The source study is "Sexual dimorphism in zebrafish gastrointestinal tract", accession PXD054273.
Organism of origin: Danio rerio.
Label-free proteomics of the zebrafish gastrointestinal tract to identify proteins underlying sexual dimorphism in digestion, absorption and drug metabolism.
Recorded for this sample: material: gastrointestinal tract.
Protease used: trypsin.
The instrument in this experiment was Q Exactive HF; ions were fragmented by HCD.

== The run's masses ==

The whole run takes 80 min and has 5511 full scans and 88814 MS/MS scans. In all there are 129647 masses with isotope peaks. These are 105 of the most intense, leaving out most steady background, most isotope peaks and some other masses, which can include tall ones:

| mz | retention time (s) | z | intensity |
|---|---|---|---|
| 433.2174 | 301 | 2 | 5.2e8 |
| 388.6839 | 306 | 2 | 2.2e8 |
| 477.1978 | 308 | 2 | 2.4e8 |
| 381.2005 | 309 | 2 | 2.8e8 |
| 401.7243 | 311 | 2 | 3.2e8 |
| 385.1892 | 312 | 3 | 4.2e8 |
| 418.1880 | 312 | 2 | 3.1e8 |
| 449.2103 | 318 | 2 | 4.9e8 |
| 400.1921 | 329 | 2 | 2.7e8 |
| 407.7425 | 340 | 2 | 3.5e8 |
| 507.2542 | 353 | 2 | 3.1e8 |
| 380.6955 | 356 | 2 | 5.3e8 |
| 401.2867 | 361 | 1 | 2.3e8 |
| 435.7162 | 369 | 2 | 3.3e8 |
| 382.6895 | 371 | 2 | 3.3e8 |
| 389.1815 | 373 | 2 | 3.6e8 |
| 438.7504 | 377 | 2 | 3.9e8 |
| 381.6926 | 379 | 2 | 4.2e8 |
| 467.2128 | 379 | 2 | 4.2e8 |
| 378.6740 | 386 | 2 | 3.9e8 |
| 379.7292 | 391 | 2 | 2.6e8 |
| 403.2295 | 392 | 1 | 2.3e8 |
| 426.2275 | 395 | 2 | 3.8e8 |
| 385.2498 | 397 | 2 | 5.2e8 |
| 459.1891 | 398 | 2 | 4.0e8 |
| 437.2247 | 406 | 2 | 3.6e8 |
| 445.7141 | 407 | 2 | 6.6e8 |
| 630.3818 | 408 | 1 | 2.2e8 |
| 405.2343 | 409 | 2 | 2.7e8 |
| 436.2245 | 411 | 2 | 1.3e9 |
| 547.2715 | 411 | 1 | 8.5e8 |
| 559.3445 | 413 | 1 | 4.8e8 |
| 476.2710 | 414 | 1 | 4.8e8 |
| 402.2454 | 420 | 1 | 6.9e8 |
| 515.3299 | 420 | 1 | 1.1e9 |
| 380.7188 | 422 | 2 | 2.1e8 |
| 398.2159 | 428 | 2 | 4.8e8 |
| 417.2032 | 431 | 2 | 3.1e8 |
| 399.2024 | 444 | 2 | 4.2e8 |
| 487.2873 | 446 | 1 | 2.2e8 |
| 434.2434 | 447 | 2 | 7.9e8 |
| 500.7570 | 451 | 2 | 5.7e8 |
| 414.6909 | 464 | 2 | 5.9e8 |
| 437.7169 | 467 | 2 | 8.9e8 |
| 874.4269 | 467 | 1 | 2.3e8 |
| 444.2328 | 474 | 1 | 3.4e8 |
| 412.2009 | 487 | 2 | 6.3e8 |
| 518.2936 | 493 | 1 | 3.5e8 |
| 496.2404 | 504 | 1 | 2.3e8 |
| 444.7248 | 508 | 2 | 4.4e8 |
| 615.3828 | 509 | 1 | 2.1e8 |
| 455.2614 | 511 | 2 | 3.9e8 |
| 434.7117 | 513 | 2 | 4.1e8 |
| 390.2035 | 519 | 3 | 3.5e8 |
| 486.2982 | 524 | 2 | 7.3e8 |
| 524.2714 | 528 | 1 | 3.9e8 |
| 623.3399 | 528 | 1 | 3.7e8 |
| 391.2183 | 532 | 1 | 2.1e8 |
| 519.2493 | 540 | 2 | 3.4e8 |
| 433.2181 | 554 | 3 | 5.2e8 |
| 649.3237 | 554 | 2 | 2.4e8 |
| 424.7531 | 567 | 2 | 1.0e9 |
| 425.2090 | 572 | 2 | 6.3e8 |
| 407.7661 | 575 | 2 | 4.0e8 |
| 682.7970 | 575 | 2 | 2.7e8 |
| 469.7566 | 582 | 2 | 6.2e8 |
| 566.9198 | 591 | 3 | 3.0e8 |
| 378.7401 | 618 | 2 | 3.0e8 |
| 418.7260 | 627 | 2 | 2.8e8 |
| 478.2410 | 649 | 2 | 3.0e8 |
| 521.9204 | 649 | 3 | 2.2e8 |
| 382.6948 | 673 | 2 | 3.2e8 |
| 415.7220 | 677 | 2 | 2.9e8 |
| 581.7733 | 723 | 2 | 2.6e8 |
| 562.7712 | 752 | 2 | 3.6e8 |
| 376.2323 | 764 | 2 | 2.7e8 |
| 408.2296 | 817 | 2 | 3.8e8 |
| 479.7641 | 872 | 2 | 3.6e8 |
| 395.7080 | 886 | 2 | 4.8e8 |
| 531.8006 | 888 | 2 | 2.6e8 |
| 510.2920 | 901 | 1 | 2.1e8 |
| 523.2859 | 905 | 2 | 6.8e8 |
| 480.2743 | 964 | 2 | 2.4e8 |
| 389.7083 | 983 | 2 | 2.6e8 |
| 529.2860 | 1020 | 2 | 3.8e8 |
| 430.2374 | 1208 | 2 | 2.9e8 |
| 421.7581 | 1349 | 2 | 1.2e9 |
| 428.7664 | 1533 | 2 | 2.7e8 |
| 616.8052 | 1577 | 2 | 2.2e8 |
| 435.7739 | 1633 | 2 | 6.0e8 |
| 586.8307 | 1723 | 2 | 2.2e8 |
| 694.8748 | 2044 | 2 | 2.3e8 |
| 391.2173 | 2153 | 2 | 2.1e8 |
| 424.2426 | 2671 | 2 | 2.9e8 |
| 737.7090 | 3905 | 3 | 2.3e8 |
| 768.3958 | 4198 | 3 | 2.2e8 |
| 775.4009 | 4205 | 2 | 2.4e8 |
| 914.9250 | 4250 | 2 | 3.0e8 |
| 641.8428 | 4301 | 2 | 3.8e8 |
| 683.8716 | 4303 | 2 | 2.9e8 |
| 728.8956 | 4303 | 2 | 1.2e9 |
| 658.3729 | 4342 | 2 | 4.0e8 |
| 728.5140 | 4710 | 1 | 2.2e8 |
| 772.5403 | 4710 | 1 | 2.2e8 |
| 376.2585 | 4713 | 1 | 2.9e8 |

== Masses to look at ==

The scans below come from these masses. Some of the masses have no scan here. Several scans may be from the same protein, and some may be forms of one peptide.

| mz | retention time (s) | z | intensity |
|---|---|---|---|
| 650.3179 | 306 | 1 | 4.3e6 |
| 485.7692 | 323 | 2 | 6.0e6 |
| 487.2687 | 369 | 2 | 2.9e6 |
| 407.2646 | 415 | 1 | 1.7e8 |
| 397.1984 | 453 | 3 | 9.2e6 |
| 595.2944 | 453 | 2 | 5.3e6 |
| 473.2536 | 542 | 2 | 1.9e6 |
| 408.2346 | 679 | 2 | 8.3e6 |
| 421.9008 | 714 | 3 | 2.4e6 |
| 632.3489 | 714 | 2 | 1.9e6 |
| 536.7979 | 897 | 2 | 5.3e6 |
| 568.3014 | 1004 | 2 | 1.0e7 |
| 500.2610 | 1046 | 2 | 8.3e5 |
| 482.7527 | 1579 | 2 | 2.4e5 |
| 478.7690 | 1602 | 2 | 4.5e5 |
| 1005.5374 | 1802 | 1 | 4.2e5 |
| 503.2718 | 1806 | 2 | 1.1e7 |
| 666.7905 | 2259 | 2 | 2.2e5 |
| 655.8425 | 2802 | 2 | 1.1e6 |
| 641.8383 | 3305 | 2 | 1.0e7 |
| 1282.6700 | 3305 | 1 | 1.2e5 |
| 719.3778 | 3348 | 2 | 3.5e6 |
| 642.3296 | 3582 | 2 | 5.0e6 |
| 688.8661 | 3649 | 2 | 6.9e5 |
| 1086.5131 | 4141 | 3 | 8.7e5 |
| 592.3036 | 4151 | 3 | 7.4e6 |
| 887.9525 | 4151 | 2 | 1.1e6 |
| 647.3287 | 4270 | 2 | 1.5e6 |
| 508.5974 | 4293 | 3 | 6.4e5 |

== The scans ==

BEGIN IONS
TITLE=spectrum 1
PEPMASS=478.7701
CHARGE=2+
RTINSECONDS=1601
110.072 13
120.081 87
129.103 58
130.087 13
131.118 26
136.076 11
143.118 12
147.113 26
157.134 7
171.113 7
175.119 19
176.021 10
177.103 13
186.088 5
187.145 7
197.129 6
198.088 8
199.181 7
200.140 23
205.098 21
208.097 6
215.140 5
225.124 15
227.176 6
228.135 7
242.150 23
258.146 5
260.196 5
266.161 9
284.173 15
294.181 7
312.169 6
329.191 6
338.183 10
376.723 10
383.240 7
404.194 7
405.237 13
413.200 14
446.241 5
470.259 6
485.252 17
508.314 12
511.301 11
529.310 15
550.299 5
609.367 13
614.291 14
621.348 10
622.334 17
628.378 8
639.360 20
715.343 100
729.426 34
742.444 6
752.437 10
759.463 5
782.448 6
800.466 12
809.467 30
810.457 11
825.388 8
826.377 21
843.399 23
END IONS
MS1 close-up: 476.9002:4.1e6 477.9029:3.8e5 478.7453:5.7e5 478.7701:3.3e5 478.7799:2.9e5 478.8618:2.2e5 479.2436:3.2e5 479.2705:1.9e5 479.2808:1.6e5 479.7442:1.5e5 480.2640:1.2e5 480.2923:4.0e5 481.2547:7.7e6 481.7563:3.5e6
Candidate: FGLQQVHK 99%
Protein: Latexin isoform X1 (lxn, A0A8M3ASB5)
Peaks accounted for: 120.08 -> imm F; 129.10 -> y1-H2O; 809.47 -> y7; 147.11 -> y1; 205.10 -> b2; 639.36 -> y5; 622.33 -> y5-NH3; 284.17 -> y2; 177.10 -> a2; 405.24 -> y7++; 110.07 -> imm H; 130.09 -> y1-NH3; 511.30 -> y4; 376.72 -> y6++; 752.44 -> y6; 266.16 -> y2-H2O; 383.24 -> y3; 470.26 -> precursor-NH3++; 446.24 -> b4

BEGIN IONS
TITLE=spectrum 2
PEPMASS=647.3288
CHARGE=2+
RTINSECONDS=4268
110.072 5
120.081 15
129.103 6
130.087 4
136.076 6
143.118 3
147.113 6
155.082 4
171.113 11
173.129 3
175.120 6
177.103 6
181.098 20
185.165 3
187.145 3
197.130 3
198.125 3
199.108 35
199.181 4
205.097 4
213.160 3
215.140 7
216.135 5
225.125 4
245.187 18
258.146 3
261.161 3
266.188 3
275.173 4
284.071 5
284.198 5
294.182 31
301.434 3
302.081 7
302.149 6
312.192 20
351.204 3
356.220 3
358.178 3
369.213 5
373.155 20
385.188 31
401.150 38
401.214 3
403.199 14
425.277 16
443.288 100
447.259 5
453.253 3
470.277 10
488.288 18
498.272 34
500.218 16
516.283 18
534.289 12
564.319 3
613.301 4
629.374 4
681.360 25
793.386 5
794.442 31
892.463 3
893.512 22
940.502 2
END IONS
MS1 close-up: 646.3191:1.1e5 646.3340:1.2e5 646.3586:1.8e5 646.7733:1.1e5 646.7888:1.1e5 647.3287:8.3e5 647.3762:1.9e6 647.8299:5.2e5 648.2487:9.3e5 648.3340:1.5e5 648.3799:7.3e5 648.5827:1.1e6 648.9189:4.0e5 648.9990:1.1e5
Candidate: C(pyrocam)SAVVLFSTAQK 70%
Protein: Latexin isoform X1 (lxn, A0A8M3ASB5), if the peptide is right
Peaks accounted for: 401.15 -> b4; 794.44 -> y7; 681.36 -> y6; 893.51 -> y8; 373.16 -> a4; 516.28 -> y5-H2O; 500.22 -> b5; 120.08 -> imm F; 534.29 -> y5; 302.08 -> b3; 129.10 -> y1-H2O; 147.11 -> y1; 447.26 -> y4; 284.07 -> b3-H2O; 130.09 -> y1-NH3; 275.17 -> y2; 613.30 -> b6; 258.15 -> y2-NH3

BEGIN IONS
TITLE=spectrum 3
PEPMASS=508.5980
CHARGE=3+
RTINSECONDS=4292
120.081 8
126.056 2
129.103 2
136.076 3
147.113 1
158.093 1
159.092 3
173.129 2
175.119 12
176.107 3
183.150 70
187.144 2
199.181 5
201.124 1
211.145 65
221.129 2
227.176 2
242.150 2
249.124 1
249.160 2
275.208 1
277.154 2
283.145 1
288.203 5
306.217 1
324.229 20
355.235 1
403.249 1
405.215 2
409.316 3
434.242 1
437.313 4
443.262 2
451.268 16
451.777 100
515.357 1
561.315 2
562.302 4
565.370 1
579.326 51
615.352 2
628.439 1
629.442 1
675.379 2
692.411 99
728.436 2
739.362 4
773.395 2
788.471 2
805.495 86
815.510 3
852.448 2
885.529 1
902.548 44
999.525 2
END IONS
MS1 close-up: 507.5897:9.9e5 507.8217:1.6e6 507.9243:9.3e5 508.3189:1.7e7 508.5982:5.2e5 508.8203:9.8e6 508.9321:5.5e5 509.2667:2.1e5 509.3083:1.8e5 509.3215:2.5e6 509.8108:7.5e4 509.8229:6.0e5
Candidate: FTLYFLGYEDKK 90%
Protein: Lactoylglutathione lyase (glo1, Q6P696)
Peaks accounted for: 120.08 -> imm F; 739.36 -> y6; 136.08 -> imm Y; 221.13 -> a2; 999.53 -> y8; 852.45 -> y7; 129.10 -> y1-H2O; 147.11 -> y1; 249.12 -> b2; 275.21 -> y2

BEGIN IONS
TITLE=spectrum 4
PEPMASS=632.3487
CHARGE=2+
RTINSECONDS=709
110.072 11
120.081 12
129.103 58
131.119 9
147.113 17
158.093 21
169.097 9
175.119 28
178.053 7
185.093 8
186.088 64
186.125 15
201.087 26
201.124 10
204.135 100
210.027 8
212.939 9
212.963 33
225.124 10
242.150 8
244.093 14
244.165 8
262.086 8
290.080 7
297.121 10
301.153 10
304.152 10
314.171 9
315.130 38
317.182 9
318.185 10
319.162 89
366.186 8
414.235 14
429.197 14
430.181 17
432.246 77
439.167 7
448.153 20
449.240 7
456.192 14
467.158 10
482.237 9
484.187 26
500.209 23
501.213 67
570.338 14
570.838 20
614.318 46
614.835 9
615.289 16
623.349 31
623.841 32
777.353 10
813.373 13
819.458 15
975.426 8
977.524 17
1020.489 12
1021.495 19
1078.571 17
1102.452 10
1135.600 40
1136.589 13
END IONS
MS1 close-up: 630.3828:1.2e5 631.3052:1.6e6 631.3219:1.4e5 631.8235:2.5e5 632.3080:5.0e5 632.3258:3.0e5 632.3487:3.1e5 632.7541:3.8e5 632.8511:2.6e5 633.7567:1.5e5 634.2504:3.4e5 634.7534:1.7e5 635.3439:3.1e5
Candidate: KGTGTTESTLIR 90%
Protein: Annexin (anxa3b, A8E5E5)
Peaks accounted for: 1135.60 -> y11; 623.84 -> precursor-NH3++; 623.35 -> precursor-H2O++; 175.12 -> y1; 158.09 -> y1-NH3; 1078.57 -> y10; 977.52 -> y9; 186.13 -> b2; 819.46 -> y7; 169.10 -> b2-NH3

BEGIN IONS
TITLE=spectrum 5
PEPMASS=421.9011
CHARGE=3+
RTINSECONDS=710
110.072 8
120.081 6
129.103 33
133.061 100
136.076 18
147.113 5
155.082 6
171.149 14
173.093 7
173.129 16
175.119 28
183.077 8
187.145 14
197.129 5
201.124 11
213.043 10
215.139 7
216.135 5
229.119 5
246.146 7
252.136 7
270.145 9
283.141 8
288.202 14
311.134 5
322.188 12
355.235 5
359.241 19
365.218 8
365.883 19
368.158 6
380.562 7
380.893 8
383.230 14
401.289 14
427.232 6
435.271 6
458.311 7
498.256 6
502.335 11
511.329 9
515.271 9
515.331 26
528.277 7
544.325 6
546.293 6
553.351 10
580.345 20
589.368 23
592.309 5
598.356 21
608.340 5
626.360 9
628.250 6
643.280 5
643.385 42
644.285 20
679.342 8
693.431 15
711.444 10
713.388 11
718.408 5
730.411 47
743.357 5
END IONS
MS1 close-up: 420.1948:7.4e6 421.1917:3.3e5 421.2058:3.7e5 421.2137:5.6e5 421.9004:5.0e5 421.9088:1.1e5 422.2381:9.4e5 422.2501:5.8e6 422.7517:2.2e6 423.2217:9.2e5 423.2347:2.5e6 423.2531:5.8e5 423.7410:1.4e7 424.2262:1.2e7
Candidate: KGTGTTESTLIR 90%
Protein: Annexin (anxa3b, A8E5E5)
Peaks accounted for: 175.12 -> y1; 589.37 -> y5; 288.20 -> y2; 401.29 -> y3; 502.34 -> y4; 270.15 -> b3-NH3; 528.28 -> b6-H2O; 546.29 -> b6; 427.23 -> b5-H2O; 718.41 -> y6

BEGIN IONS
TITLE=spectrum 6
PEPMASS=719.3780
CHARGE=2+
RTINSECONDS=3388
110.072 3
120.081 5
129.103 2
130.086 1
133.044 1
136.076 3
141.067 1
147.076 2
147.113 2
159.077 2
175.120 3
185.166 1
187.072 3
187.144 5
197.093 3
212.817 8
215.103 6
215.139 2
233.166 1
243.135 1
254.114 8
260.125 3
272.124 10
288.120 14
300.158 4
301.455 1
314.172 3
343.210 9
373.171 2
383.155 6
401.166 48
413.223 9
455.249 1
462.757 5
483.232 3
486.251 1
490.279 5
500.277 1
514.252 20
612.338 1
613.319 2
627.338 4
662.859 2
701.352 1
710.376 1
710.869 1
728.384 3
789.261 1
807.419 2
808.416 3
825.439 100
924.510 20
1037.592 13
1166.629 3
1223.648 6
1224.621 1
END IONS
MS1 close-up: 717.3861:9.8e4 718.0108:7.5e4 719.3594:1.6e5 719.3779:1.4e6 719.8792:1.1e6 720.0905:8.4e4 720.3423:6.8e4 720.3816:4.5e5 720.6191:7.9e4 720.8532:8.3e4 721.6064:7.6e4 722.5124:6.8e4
Candidate: (ac)-ATGELVPTHFPAR 99%
Protein: Latexin isoform X1 (lxn, A0A8M3ASB5)
Peaks accounted for: 825.44 -> y7; 401.17 -> b4; 514.25 -> b5; 924.51 -> y8; 288.12 -> int. TGE; 1037.59 -> y9; 272.12 -> b3; 413.22 -> y7++; 343.21 -> y3; 254.11 -> b3-H2O; 383.16 -> b4-H2O; 1223.65 -> y11; 215.10 -> b2; 490.28 -> y4; 120.08 -> imm F; 462.76 -> y8++; 627.34 -> y5; 300.16 -> int. GEL; 728.38 -> y6; 187.07 -> int. GE; 175.12 -> y1; 808.42 -> y7-NH3; 1166.63 -> y10; 197.09 -> b2-H2O; 110.07 -> imm H; 662.86 -> y12++; 215.14 -> int. EL-CO; 159.08 -> int. TG; 373.17 -> a4; 613.32 -> b6; 807.42 -> y7-H2O; 243.14 -> int. EL; 141.07 -> int. TG-H2O; 710.87 -> precursor-NH3++; 612.34 -> y11++; 710.38 -> b7

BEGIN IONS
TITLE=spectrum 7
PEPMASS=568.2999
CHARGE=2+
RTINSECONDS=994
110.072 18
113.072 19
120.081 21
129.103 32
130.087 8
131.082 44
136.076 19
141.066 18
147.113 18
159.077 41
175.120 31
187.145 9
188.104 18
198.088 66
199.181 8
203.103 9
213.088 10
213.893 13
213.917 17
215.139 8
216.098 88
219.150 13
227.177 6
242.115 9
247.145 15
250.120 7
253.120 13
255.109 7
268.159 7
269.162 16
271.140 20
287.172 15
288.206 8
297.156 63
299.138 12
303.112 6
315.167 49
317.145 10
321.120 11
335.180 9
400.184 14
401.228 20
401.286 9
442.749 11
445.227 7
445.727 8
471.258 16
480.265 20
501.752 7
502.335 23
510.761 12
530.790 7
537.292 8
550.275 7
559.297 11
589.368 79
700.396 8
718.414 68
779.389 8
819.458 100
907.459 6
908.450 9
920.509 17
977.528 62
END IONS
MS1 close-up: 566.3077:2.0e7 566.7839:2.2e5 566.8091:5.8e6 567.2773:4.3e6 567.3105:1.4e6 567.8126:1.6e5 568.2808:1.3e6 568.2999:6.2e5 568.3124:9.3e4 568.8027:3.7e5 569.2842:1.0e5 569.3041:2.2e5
Compared with scan 5, this peptide measures about 128.10 Da lighter. Recurring here: scan 5's y1, y2, y3, y4, y5 and y6.
Candidate: GTGTTESTLIR 99%
Protein: Annexin (anxa3b, A8E5E5)
Peaks accounted for: 819.46 -> y7; 216.10 -> b3; 589.37 -> y5; 718.41 -> y6; 198.09 -> b3-H2O; 977.53 -> y9; 131.08 -> a2; 159.08 -> b2; 175.12 -> y1; 502.34 -> y4; 480.27 -> y9-H2O++; 401.23 -> y7-H2O++; 141.07 -> b2-H2O; 188.10 -> a3; 920.51 -> y8; 400.18 -> b5-H2O; 299.14 -> b4-H2O; 559.30 -> precursor-H2O++; 317.15 -> b4; 401.29 -> y3; 187.15 -> int. TL-CO; 203.10 -> int. TT; 288.21 -> y2; 700.40 -> y6-H2O; 199.18 -> int. LI-CO; 215.14 -> int. TL; 530.79 -> y10-H2O++; 227.18 -> int. LI

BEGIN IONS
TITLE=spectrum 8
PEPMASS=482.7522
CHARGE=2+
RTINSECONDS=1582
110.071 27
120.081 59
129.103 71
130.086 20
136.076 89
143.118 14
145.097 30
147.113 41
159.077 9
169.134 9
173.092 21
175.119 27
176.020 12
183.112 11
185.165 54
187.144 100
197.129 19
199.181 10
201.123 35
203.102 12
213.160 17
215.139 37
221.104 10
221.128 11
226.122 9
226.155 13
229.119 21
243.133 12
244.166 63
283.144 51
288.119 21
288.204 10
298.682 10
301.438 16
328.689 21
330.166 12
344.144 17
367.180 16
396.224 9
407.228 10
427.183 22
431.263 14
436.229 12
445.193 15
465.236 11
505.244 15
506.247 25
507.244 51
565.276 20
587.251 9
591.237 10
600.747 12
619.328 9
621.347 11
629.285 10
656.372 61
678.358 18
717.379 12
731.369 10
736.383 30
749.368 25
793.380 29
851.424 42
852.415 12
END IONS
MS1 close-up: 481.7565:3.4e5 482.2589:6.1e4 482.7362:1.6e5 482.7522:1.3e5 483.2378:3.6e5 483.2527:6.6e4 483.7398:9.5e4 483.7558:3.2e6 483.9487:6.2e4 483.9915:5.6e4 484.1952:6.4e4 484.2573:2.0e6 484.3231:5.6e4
Candidate: IDDITYPK 90%
Protein: Maestro heat-like repeat-containing protein family member 1 isoform X1 (mroh1, A0AC58HJS9)
Peaks accounted for: 136.08 -> imm Y; 129.10 -> y1-H2O; 244.17 -> y2; 851.42 -> y7; 147.11 -> y1; 201.12 -> a2; 736.38 -> y6; 229.12 -> b2; 130.09 -> y1-NH3; 344.14 -> b3; 445.19 -> int. DDIT; 226.16 -> y2-H2O; 330.17 -> int. DIT; 407.23 -> y3
Another precursor seems to contribute: TADLEFGGR [z=2] - 173.09 -> b2; 175.12 -> y1; 288.12 -> b3; 436.23 -> y4; 565.28 -> y5; 678.36 -> y6; 793.38 -> y7

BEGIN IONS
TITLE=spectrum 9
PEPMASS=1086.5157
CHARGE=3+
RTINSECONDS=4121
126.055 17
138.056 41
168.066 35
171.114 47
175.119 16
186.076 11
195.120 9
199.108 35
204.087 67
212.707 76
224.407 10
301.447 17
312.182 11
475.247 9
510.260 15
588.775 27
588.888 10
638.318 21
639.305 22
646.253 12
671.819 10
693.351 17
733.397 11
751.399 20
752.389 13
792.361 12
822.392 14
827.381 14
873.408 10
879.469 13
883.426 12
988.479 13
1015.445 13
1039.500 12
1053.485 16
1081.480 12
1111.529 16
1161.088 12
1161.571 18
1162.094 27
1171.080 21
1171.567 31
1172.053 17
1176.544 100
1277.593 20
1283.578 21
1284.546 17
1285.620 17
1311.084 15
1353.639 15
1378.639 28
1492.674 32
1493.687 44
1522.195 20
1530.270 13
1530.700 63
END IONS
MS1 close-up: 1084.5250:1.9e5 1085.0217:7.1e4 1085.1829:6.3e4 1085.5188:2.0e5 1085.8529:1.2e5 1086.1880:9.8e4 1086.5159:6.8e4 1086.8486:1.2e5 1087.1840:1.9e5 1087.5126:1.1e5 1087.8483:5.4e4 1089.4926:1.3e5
Candidate: TPPDVQLQC(cam)EDLQQINTTPQEEAFYHR 99%
Protein: Latexin isoform X1 (lxn, A0A8M3ASB5)
Peaks accounted for: 1176.54 -> y9; 171.11 -> a2; 1493.69 -> y12 13C; 199.11 -> b2; 1492.67 -> y12; 1378.64 -> y11; 588.78 -> y9++; 639.31 -> y10++; 1283.58 -> b11; 638.32 -> b6; 1277.59 -> y10; 751.40 -> b7; 693.35 -> y5; 175.12 -> y1; 510.26 -> b5; 822.39 -> y6; 879.47 -> b8; 1039.50 -> b9; 733.40 -> b7-H2O; 312.18 -> y2; 475.25 -> y3

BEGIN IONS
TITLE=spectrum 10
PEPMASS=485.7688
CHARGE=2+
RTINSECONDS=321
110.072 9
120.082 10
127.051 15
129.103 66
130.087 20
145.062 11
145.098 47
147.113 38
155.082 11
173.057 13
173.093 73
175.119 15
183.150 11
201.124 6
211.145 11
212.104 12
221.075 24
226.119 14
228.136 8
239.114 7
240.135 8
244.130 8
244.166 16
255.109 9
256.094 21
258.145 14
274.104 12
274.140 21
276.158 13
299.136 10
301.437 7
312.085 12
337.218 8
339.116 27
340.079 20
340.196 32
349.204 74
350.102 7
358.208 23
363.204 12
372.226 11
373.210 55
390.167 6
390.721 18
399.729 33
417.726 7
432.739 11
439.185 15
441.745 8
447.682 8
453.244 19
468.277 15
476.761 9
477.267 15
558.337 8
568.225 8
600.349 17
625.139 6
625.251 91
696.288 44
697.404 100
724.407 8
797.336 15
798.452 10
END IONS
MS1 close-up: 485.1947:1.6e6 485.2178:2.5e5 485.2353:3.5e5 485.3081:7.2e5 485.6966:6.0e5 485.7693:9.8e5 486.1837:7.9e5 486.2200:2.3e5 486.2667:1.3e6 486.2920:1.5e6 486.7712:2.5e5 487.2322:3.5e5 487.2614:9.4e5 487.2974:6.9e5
Candidate: TATPGGKPNK 99%
Protein: Large ribosomal subunit protein eL33 (rpl35a, Q6DGM0)
Peaks accounted for: 697.40 -> y7; 349.20 -> y7++; 173.09 -> b2; 129.10 -> y1-H2O; 145.10 -> a2; 147.11 -> y1; 399.73 -> y8++; 340.20 -> y3-H2O; 358.21 -> y3; 274.14 -> b3; 130.09 -> y1-NH3; 390.72 -> y8-H2O++; 600.35 -> y6; 212.10 -> int. PGG; 155.08 -> b2-H2O; 798.45 -> y8; 476.76 -> precursor-H2O++; 244.13 -> y2-NH3

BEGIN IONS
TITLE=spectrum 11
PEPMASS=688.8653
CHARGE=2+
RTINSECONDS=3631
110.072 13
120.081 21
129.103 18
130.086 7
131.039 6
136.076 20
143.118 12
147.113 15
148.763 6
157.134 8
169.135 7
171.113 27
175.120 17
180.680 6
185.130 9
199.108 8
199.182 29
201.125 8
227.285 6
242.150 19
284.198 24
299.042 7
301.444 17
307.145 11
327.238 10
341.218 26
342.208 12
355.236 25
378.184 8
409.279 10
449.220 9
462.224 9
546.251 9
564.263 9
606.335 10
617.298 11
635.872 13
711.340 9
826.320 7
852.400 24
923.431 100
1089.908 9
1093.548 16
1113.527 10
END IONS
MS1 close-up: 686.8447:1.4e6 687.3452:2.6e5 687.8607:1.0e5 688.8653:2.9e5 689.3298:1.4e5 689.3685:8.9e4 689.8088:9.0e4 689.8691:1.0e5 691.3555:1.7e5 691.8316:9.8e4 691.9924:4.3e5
Candidate: IGIAVPDVYAAC(cam)K 99%
Protein: Lactoylglutathione lyase (glo1, Q6P696)
Peaks accounted for: 923.43 -> y8; 171.11 -> b2; 341.22 -> int. GIAV; 355.24 -> b4; 284.20 -> b3; 136.08 -> imm Y; 242.15 -> int. GIA; 129.10 -> y1-H2O; 1093.55 -> y10; 147.11 -> y1; 143.12 -> a2; 617.30 -> int. PDVYAA; 307.15 -> y2; 327.24 -> a4; 449.22 -> y4; 185.13 -> int. IA; 711.34 -> y6; 462.22 -> y8++; 157.13 -> int. IA-CO; 378.18 -> y3; 130.09 -> y1-NH3

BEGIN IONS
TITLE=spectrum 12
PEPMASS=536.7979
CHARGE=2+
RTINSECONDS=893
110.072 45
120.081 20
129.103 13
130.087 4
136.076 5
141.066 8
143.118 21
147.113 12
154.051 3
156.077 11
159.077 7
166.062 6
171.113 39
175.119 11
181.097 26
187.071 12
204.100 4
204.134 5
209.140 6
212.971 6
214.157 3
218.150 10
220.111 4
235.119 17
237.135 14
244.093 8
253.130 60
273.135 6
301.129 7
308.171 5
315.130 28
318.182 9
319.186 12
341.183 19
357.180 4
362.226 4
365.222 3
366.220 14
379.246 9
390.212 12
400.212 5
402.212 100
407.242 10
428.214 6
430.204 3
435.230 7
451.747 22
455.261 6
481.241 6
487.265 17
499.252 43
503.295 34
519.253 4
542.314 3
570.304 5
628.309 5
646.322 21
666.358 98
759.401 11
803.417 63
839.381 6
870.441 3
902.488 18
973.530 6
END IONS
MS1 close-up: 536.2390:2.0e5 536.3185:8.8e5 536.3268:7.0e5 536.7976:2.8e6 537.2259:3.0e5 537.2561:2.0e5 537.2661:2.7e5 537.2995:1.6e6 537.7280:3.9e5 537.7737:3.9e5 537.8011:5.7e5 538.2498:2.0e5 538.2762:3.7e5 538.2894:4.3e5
Candidate: VAVHYLNTR 99%
Protein: Latexin isoform X1 (lxn, A0A8M3ASB5)
Peaks accounted for: 402.21 -> y6++; 666.36 -> y5; 803.42 -> y6; 110.07 -> imm H; 171.11 -> b2; 503.30 -> y4; 451.75 -> y7++; 143.12 -> a2; 902.49 -> y7; 487.27 -> y8++; 237.14 -> int. VH; 390.21 -> y3; 175.12 -> y1; 407.24 -> b4; 379.25 -> a4; 301.13 -> int. HY; 209.14 -> int. VH-CO; 973.53 -> y8; 273.14 -> int. HY-CO; 136.08 -> imm Y; 308.17 -> int. AVH; 570.30 -> b5; 542.31 -> a5

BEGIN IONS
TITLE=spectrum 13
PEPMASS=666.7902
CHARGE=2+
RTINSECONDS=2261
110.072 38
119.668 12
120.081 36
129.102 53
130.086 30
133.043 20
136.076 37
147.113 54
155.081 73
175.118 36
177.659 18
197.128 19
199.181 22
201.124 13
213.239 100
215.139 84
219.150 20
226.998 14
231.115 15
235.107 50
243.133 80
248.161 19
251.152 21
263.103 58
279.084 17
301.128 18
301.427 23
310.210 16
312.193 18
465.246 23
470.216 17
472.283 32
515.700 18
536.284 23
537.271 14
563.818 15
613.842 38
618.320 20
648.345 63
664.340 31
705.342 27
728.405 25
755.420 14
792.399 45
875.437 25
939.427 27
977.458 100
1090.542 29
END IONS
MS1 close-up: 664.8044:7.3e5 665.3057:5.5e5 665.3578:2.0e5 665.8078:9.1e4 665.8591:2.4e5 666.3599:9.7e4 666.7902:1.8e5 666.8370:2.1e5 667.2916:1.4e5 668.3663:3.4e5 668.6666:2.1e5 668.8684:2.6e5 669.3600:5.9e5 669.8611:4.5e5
Candidate: DFMM(ox)QQTM(ox)LR 99%
Protein: Lactoylglutathione lyase (glo1, Q6P696)
Peaks accounted for: 263.10 -> b2; 235.11 -> a2; 792.40 -> y6; 120.08 -> imm F; 175.12 -> y1; 472.28 -> y4-CH4SO; 664.34 -> y5; 939.43 -> y7; 728.41 -> y6-CH4SO; 875.44 -> y7-CH4SO; 536.28 -> y4; 470.22 -> y7++

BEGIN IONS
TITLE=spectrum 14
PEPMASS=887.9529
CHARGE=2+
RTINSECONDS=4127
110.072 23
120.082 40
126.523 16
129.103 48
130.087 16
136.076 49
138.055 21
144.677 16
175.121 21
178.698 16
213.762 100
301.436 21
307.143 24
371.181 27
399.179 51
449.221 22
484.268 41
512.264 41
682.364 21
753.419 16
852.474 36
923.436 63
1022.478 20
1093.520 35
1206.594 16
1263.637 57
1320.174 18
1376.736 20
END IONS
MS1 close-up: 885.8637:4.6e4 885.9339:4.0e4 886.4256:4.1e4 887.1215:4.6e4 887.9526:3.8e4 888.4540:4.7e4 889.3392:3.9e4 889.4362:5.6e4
Relative to scan 11, the neutral mass is about 398.18 Da heavier. Shared peaks include that scan's y2, y4 and y8. Moved by the same mass: that scan's b3 to 682.36 (b7 here), b4 to 753.42 (b8 here).
Candidate: GFGHIGIAVPDVYAAC(cam)K 90%
Protein: Lactoylglutathione lyase (glo1, Q6P696)
Peaks accounted for: 923.44 -> y8; 1263.64 -> y12; 399.18 -> b4; 136.08 -> imm Y; 129.10 -> y1-H2O; 484.27 -> a5; 512.26 -> b5; 120.08 -> imm F; 852.47 -> b9; 1093.52 -> y10; 371.18 -> a4; 307.14 -> y2; 110.07 -> imm H; 449.22 -> y4; 682.36 -> b7; 1022.48 -> y9; 1376.74 -> y13; 130.09 -> y1-NH3; 753.42 -> b8

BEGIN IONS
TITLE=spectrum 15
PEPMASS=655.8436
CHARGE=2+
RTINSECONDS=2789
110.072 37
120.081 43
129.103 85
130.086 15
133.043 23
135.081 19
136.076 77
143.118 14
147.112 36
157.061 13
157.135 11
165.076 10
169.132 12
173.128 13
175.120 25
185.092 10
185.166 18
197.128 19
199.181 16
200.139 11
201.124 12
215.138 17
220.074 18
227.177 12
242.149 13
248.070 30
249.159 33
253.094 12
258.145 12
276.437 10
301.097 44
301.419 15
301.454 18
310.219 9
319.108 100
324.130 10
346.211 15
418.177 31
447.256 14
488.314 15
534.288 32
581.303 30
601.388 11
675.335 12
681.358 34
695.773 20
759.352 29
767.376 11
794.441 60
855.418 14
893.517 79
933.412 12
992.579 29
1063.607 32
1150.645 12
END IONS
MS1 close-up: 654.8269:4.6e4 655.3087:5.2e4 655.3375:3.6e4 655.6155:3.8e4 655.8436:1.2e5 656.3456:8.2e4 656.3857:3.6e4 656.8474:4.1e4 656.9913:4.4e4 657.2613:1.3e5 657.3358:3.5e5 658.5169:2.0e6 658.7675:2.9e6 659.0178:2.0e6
Candidate: C(cam)SAVVLFSTAQK 99%
Protein: Latexin isoform X1 (lxn, A0A8M3ASB5)
Peaks accounted for: 319.11 -> b3; 129.10 -> y1-H2O; 893.52 -> y8; 794.44 -> y7; 301.10 -> b3-H2O; 120.08 -> imm F; 147.11 -> y1; 681.36 -> y6; 1063.61 -> y10; 534.29 -> y5; 418.18 -> b4; 248.07 -> b2; 992.58 -> y9; 133.04 -> a1; 220.07 -> a2; 346.21 -> y3; 130.09 -> y1-NH3; 447.26 -> y4; 1150.65 -> y11; 258.15 -> y2-NH3

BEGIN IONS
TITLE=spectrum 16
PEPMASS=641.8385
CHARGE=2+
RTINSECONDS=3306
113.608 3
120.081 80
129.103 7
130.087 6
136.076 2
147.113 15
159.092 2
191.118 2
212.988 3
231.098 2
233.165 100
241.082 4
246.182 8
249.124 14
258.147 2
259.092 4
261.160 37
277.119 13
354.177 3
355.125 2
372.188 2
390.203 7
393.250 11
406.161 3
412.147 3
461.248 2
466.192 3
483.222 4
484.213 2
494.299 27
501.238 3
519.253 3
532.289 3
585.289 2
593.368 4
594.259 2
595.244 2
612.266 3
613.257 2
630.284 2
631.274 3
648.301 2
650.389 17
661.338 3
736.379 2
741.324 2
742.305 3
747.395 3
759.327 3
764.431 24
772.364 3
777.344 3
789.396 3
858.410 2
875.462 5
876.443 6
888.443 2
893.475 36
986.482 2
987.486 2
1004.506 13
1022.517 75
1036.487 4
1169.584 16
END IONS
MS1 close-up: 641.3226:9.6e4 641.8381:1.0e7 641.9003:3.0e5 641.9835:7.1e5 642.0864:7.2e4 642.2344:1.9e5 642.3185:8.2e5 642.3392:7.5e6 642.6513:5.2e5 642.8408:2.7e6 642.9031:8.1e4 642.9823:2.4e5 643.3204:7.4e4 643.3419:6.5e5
Candidate: LFEENGVTFVK 99%
Protein: Lactoylglutathione lyase (glo1, Q6P696)
Peaks accounted for: 233.17 -> a2; 120.08 -> imm F; 1022.52 -> y9; 261.16 -> b2; 893.48 -> y8; 494.30 -> y4; 764.43 -> y7; 650.39 -> y6; 1169.58 -> y10; 147.11 -> y1; 249.12 -> int. TF; 1004.51 -> y9-H2O; 277.12 -> int. FE; 393.25 -> y3; 246.18 -> y2; 129.10 -> y1-H2O; 390.20 -> b3; 130.09 -> y1-NH3; 876.44 -> y8-NH3; 875.46 -> y8-H2O; 593.37 -> y5; 259.09 -> int. EE; 241.08 -> int. EE-H2O; 406.16 -> int. FEE; 501.24 -> b4-H2O; 258.15 -> int. GVT; 372.19 -> b3-H2O; 231.10 -> int. EE-CO

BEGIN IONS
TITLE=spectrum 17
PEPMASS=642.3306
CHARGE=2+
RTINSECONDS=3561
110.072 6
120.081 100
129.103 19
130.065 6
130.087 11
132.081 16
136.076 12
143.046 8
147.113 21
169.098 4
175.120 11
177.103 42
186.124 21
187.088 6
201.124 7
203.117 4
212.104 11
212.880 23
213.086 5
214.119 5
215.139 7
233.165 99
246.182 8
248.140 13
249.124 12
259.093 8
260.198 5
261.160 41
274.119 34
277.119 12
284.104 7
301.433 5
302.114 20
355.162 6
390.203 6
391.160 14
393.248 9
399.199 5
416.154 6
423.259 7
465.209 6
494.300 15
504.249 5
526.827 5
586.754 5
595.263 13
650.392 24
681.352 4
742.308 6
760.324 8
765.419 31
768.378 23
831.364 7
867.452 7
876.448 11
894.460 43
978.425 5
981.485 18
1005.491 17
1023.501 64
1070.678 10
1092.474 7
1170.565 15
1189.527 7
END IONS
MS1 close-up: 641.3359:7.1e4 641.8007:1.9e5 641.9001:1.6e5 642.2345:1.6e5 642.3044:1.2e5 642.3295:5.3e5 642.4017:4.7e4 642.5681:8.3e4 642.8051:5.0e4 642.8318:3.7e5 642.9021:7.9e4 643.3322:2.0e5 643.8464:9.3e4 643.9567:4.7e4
Against scan 16, the neutral mass is about 0.98 Da heavier. Shared peaks include scan 16's b2, b3, y1, y2, y3, y4 and y6. Shifted by that mass: scan 16's y7 to 765.42, y8 to 894.46, y9 to 1023.50, y10 to 1170.57.
Candidate: LFEEN(deam)GVTFVK 99%
Protein: Lactoylglutathione lyase (glo1, Q6P696)
Peaks accounted for: 120.08 -> imm F; 233.17 -> a2; 1023.50 -> y9; 894.46 -> y8; 261.16 -> b2; 765.42 -> y7; 650.39 -> y6; 147.11 -> y1; 129.10 -> y1-H2O; 1005.49 -> y9-H2O; 494.30 -> y4; 1170.57 -> y10; 249.12 -> int. TF; 277.12 -> int. FE; 130.09 -> y1-NH3; 876.45 -> y8-H2O; 393.25 -> y3; 246.18 -> y2; 259.09 -> int. EE; 201.12 -> int. VT; 390.20 -> b3

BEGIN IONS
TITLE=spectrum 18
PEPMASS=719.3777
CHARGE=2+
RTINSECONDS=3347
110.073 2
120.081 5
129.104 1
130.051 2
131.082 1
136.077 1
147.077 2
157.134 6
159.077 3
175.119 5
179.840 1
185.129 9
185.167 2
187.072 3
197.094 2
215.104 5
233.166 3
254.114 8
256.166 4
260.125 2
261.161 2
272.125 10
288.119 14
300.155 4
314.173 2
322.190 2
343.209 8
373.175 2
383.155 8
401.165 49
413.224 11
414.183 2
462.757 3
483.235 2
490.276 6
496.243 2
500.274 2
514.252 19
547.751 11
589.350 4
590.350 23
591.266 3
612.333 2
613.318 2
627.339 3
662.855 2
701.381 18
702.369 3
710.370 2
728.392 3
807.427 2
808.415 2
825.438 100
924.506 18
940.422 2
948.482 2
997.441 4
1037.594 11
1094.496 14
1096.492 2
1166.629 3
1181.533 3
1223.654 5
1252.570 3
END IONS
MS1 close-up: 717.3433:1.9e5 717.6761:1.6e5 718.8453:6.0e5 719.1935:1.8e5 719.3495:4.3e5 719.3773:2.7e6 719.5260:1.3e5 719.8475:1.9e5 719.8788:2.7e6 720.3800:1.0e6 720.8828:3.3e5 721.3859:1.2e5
Same precursor as scan 6. Shared peaks include scan 6's y7++, y8, y8++, y9, y10, y11, y11++ and y12++.
Candidate: (ac)-ATGELVPTHFPAR 99%
Protein: Latexin isoform X1 (lxn, A0A8M3ASB5)
Peaks accounted for: 825.44 -> y7; 401.17 -> b4; 514.25 -> b5; 924.51 -> y8; 288.12 -> int. TGE; 413.22 -> y7++; 1037.59 -> y9; 272.13 -> b3; 343.21 -> y3; 254.11 -> b3-H2O; 383.16 -> b4-H2O; 490.28 -> y4; 175.12 -> y1; 120.08 -> imm F; 1223.65 -> y11; 215.10 -> b2; 300.16 -> int. GEL; 462.76 -> y8++; 627.34 -> y5; 187.07 -> int. GE; 159.08 -> int. TG; 1166.63 -> y10; 728.39 -> y6; 483.24 -> int. PTHF; 808.42 -> y7-NH3; 197.09 -> b2-H2O; 496.24 -> b5-H2O; 807.43 -> y7-H2O; 613.32 -> b6; 710.37 -> b7; 612.33 -> y11++; 110.07 -> imm H; 948.48 -> b9; 662.86 -> y12++; 373.18 -> a4; 131.08 -> int. TG-CO

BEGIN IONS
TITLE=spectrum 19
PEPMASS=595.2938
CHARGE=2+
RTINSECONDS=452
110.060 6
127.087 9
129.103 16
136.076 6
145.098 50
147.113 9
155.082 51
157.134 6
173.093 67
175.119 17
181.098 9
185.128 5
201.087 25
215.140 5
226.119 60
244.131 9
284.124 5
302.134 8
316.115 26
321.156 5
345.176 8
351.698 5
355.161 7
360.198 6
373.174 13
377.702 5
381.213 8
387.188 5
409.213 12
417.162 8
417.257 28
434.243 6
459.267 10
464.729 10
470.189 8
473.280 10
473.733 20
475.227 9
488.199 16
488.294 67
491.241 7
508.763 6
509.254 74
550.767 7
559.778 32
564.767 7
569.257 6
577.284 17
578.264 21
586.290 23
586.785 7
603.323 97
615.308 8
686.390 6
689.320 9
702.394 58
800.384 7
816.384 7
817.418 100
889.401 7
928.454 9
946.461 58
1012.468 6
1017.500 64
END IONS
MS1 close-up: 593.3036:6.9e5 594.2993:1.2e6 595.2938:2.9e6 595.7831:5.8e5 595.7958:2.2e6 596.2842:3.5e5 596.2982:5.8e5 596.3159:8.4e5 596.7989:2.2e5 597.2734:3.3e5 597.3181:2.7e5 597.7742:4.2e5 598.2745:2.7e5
Candidate: ATAEDVDAGGRK 99%
Protein: Latexin isoform X1 (lxn, A0A8M3ASB5)
Peaks accounted for: 817.42 -> y8; 603.32 -> y6; 509.25 -> y10++; 488.29 -> y5; 173.09 -> b2; 1017.50 -> y10; 226.12 -> b3-H2O; 946.46 -> y9; 702.39 -> y7; 155.08 -> b2-H2O; 145.10 -> a2; 559.78 -> y11++; 417.26 -> y4; 316.12 -> int. AED; 201.09 -> int. AE; 586.29 -> precursor-H2O++; 473.73 -> y9++; 129.10 -> y1-H2O; 488.20 -> b5; 373.17 -> b4; 409.21 -> y8++; 464.73 -> y9-H2O++; 147.11 -> y1; 928.45 -> y9-H2O; 244.13 -> b3; 417.16 -> int. TAED; 470.19 -> b5-H2O; 345.18 -> a4; 302.13 -> int. TAE; 586.79 -> precursor-NH3++; 550.77 -> y11-H2O++; 355.16 -> b4-H2O; 569.26 -> b6-H2O; 351.70 -> y7++; 284.12 -> int. TAE-H2O

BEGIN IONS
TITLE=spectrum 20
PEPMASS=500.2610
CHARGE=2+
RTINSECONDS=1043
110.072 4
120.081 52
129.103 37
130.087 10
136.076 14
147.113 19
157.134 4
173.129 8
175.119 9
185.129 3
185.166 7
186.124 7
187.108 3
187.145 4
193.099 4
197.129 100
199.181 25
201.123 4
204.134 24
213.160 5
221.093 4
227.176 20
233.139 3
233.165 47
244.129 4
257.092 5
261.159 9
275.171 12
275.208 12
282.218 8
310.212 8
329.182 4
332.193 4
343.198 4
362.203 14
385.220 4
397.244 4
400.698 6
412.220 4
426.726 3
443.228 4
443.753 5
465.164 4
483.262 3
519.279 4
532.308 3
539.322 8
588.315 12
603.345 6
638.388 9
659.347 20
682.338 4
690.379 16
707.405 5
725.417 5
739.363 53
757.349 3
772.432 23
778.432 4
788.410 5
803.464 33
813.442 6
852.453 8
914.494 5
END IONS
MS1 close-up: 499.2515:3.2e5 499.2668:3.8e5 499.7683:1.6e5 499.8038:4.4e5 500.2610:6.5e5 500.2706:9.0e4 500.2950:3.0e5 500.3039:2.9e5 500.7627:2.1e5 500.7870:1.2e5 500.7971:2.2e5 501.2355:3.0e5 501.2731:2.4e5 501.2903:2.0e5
Against scan 3, this peptide measures about 524.26 Da lighter. Recurring here: scan 3's y1, y2, y6 and y7.
Candidate: FLGYEDKK 99%
Protein: Lactoylglutathione lyase (glo1, Q6P696)
Peaks accounted for: 739.36 -> y6; 120.08 -> imm F; 233.17 -> a2; 129.10 -> y1-H2O; 147.11 -> y1; 136.08 -> imm Y; 275.21 -> y2; 130.09 -> y1-NH3; 261.16 -> b2; 852.45 -> y7; 519.28 -> y4; 465.16 -> int. GYED; 682.34 -> y5; 426.73 -> y7++

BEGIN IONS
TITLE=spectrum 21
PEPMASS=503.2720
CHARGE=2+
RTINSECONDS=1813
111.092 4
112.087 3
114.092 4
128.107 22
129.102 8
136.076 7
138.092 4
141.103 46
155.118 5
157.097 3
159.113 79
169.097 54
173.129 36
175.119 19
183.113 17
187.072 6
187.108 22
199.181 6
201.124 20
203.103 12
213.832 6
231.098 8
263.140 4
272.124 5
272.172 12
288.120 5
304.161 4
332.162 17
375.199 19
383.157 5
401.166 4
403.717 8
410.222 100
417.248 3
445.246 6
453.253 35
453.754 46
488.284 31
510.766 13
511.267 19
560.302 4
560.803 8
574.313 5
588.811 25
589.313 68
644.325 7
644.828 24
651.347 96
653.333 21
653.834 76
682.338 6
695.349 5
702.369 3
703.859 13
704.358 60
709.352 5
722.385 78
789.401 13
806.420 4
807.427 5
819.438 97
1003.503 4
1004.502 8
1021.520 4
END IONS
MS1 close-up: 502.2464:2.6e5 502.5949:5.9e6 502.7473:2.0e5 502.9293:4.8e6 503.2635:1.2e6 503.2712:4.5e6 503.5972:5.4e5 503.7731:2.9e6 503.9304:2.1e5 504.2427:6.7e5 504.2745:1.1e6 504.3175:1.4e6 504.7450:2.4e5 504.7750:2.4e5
Candidate: SVPAYLAER 99%
Protein: Annexin (anxa3b, A8E5E5)
Peaks accounted for: 410.22 -> y7++; 819.44 -> y7; 651.35 -> y5; 159.11 -> a2; 722.39 -> y6; 169.10 -> b2-H2O; 488.28 -> y4; 187.11 -> b2; 175.12 -> y1; 375.20 -> y3; 332.16 -> int. PAY; 136.08 -> imm Y; 445.25 -> int. PAYL; 304.16 -> y2; 112.09 -> imm R-NH3

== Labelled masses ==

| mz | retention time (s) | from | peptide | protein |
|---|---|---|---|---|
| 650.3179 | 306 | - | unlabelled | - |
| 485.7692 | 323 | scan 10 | TATPGGKPNK | rpl35a |
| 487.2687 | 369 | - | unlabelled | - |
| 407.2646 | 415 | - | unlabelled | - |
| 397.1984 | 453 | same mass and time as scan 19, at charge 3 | ATAEDVDAGGRK | lxn |
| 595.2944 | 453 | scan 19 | ATAEDVDAGGRK | lxn |
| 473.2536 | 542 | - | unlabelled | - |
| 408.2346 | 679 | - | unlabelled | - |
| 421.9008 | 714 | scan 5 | KGTGTTESTLIR | anxa3b |
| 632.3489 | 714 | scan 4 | KGTGTTESTLIR | anxa3b |
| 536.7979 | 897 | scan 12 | VAVHYLNTR | lxn |
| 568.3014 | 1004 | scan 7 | GTGTTESTLIR | anxa3b |
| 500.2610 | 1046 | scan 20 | FLGYEDKK | glo1 |
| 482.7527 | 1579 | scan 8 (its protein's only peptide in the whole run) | IDDITYPK | mroh1 (rests on one peptide) |
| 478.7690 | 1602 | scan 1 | FGLQQVHK | lxn |
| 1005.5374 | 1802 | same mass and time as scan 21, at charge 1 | SVPAYLAER | anxa3b |
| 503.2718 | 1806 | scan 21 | SVPAYLAER | anxa3b |
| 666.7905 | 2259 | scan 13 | DFMM(ox)QQTM(ox)LR | glo1 |
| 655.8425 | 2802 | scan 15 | C(cam)SAVVLFSTAQK | lxn |
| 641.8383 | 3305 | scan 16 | LFEENGVTFVK | glo1 |
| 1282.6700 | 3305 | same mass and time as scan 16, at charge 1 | LFEENGVTFVK | glo1 |
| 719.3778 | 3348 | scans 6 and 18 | (ac)-ATGELVPTHFPAR | lxn |
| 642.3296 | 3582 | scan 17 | LFEEN(deam)GVTFVK | glo1 |
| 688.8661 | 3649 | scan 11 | IGIAVPDVYAAC(cam)K | glo1 |
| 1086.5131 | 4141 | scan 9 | TPPDVQLQC(cam)EDLQQINTTPQEEAFYHR | lxn |
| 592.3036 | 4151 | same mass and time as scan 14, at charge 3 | GFGHIGIAVPDVYAAC(cam)K | glo1 |
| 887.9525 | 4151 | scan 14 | GFGHIGIAVPDVYAAC(cam)K | glo1 |
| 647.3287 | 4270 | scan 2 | C(pyrocam)SAVVLFSTAQK (uncertain) | lxn, if the peptide is right |
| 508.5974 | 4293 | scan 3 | FTLYFLGYEDKK | glo1 |

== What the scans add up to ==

- Scans 1, 6, 9, 12, 15, 18 and 19: 6 peptides of Latexin isoform X1 (lxn, A0A8M3ASB5). These scans cover residues 60-72, 77-85, 93-112 and 131-169 of its 291 residues. Scan 2 may belong here too.
- Scans 3, 11, 13, 14, 16, 17 and 20: 6 peptides of Lactoylglutathione lyase (glo1, Q6P696). These scans cover residues 24-33, 63-74 and 119-146 of its 180 residues.
- Scans 4, 5, 7 and 21: 3 peptides of Annexin (anxa3b, A8E5E5). These scans cover residues 265-273 and 279-290 of its 340 residues.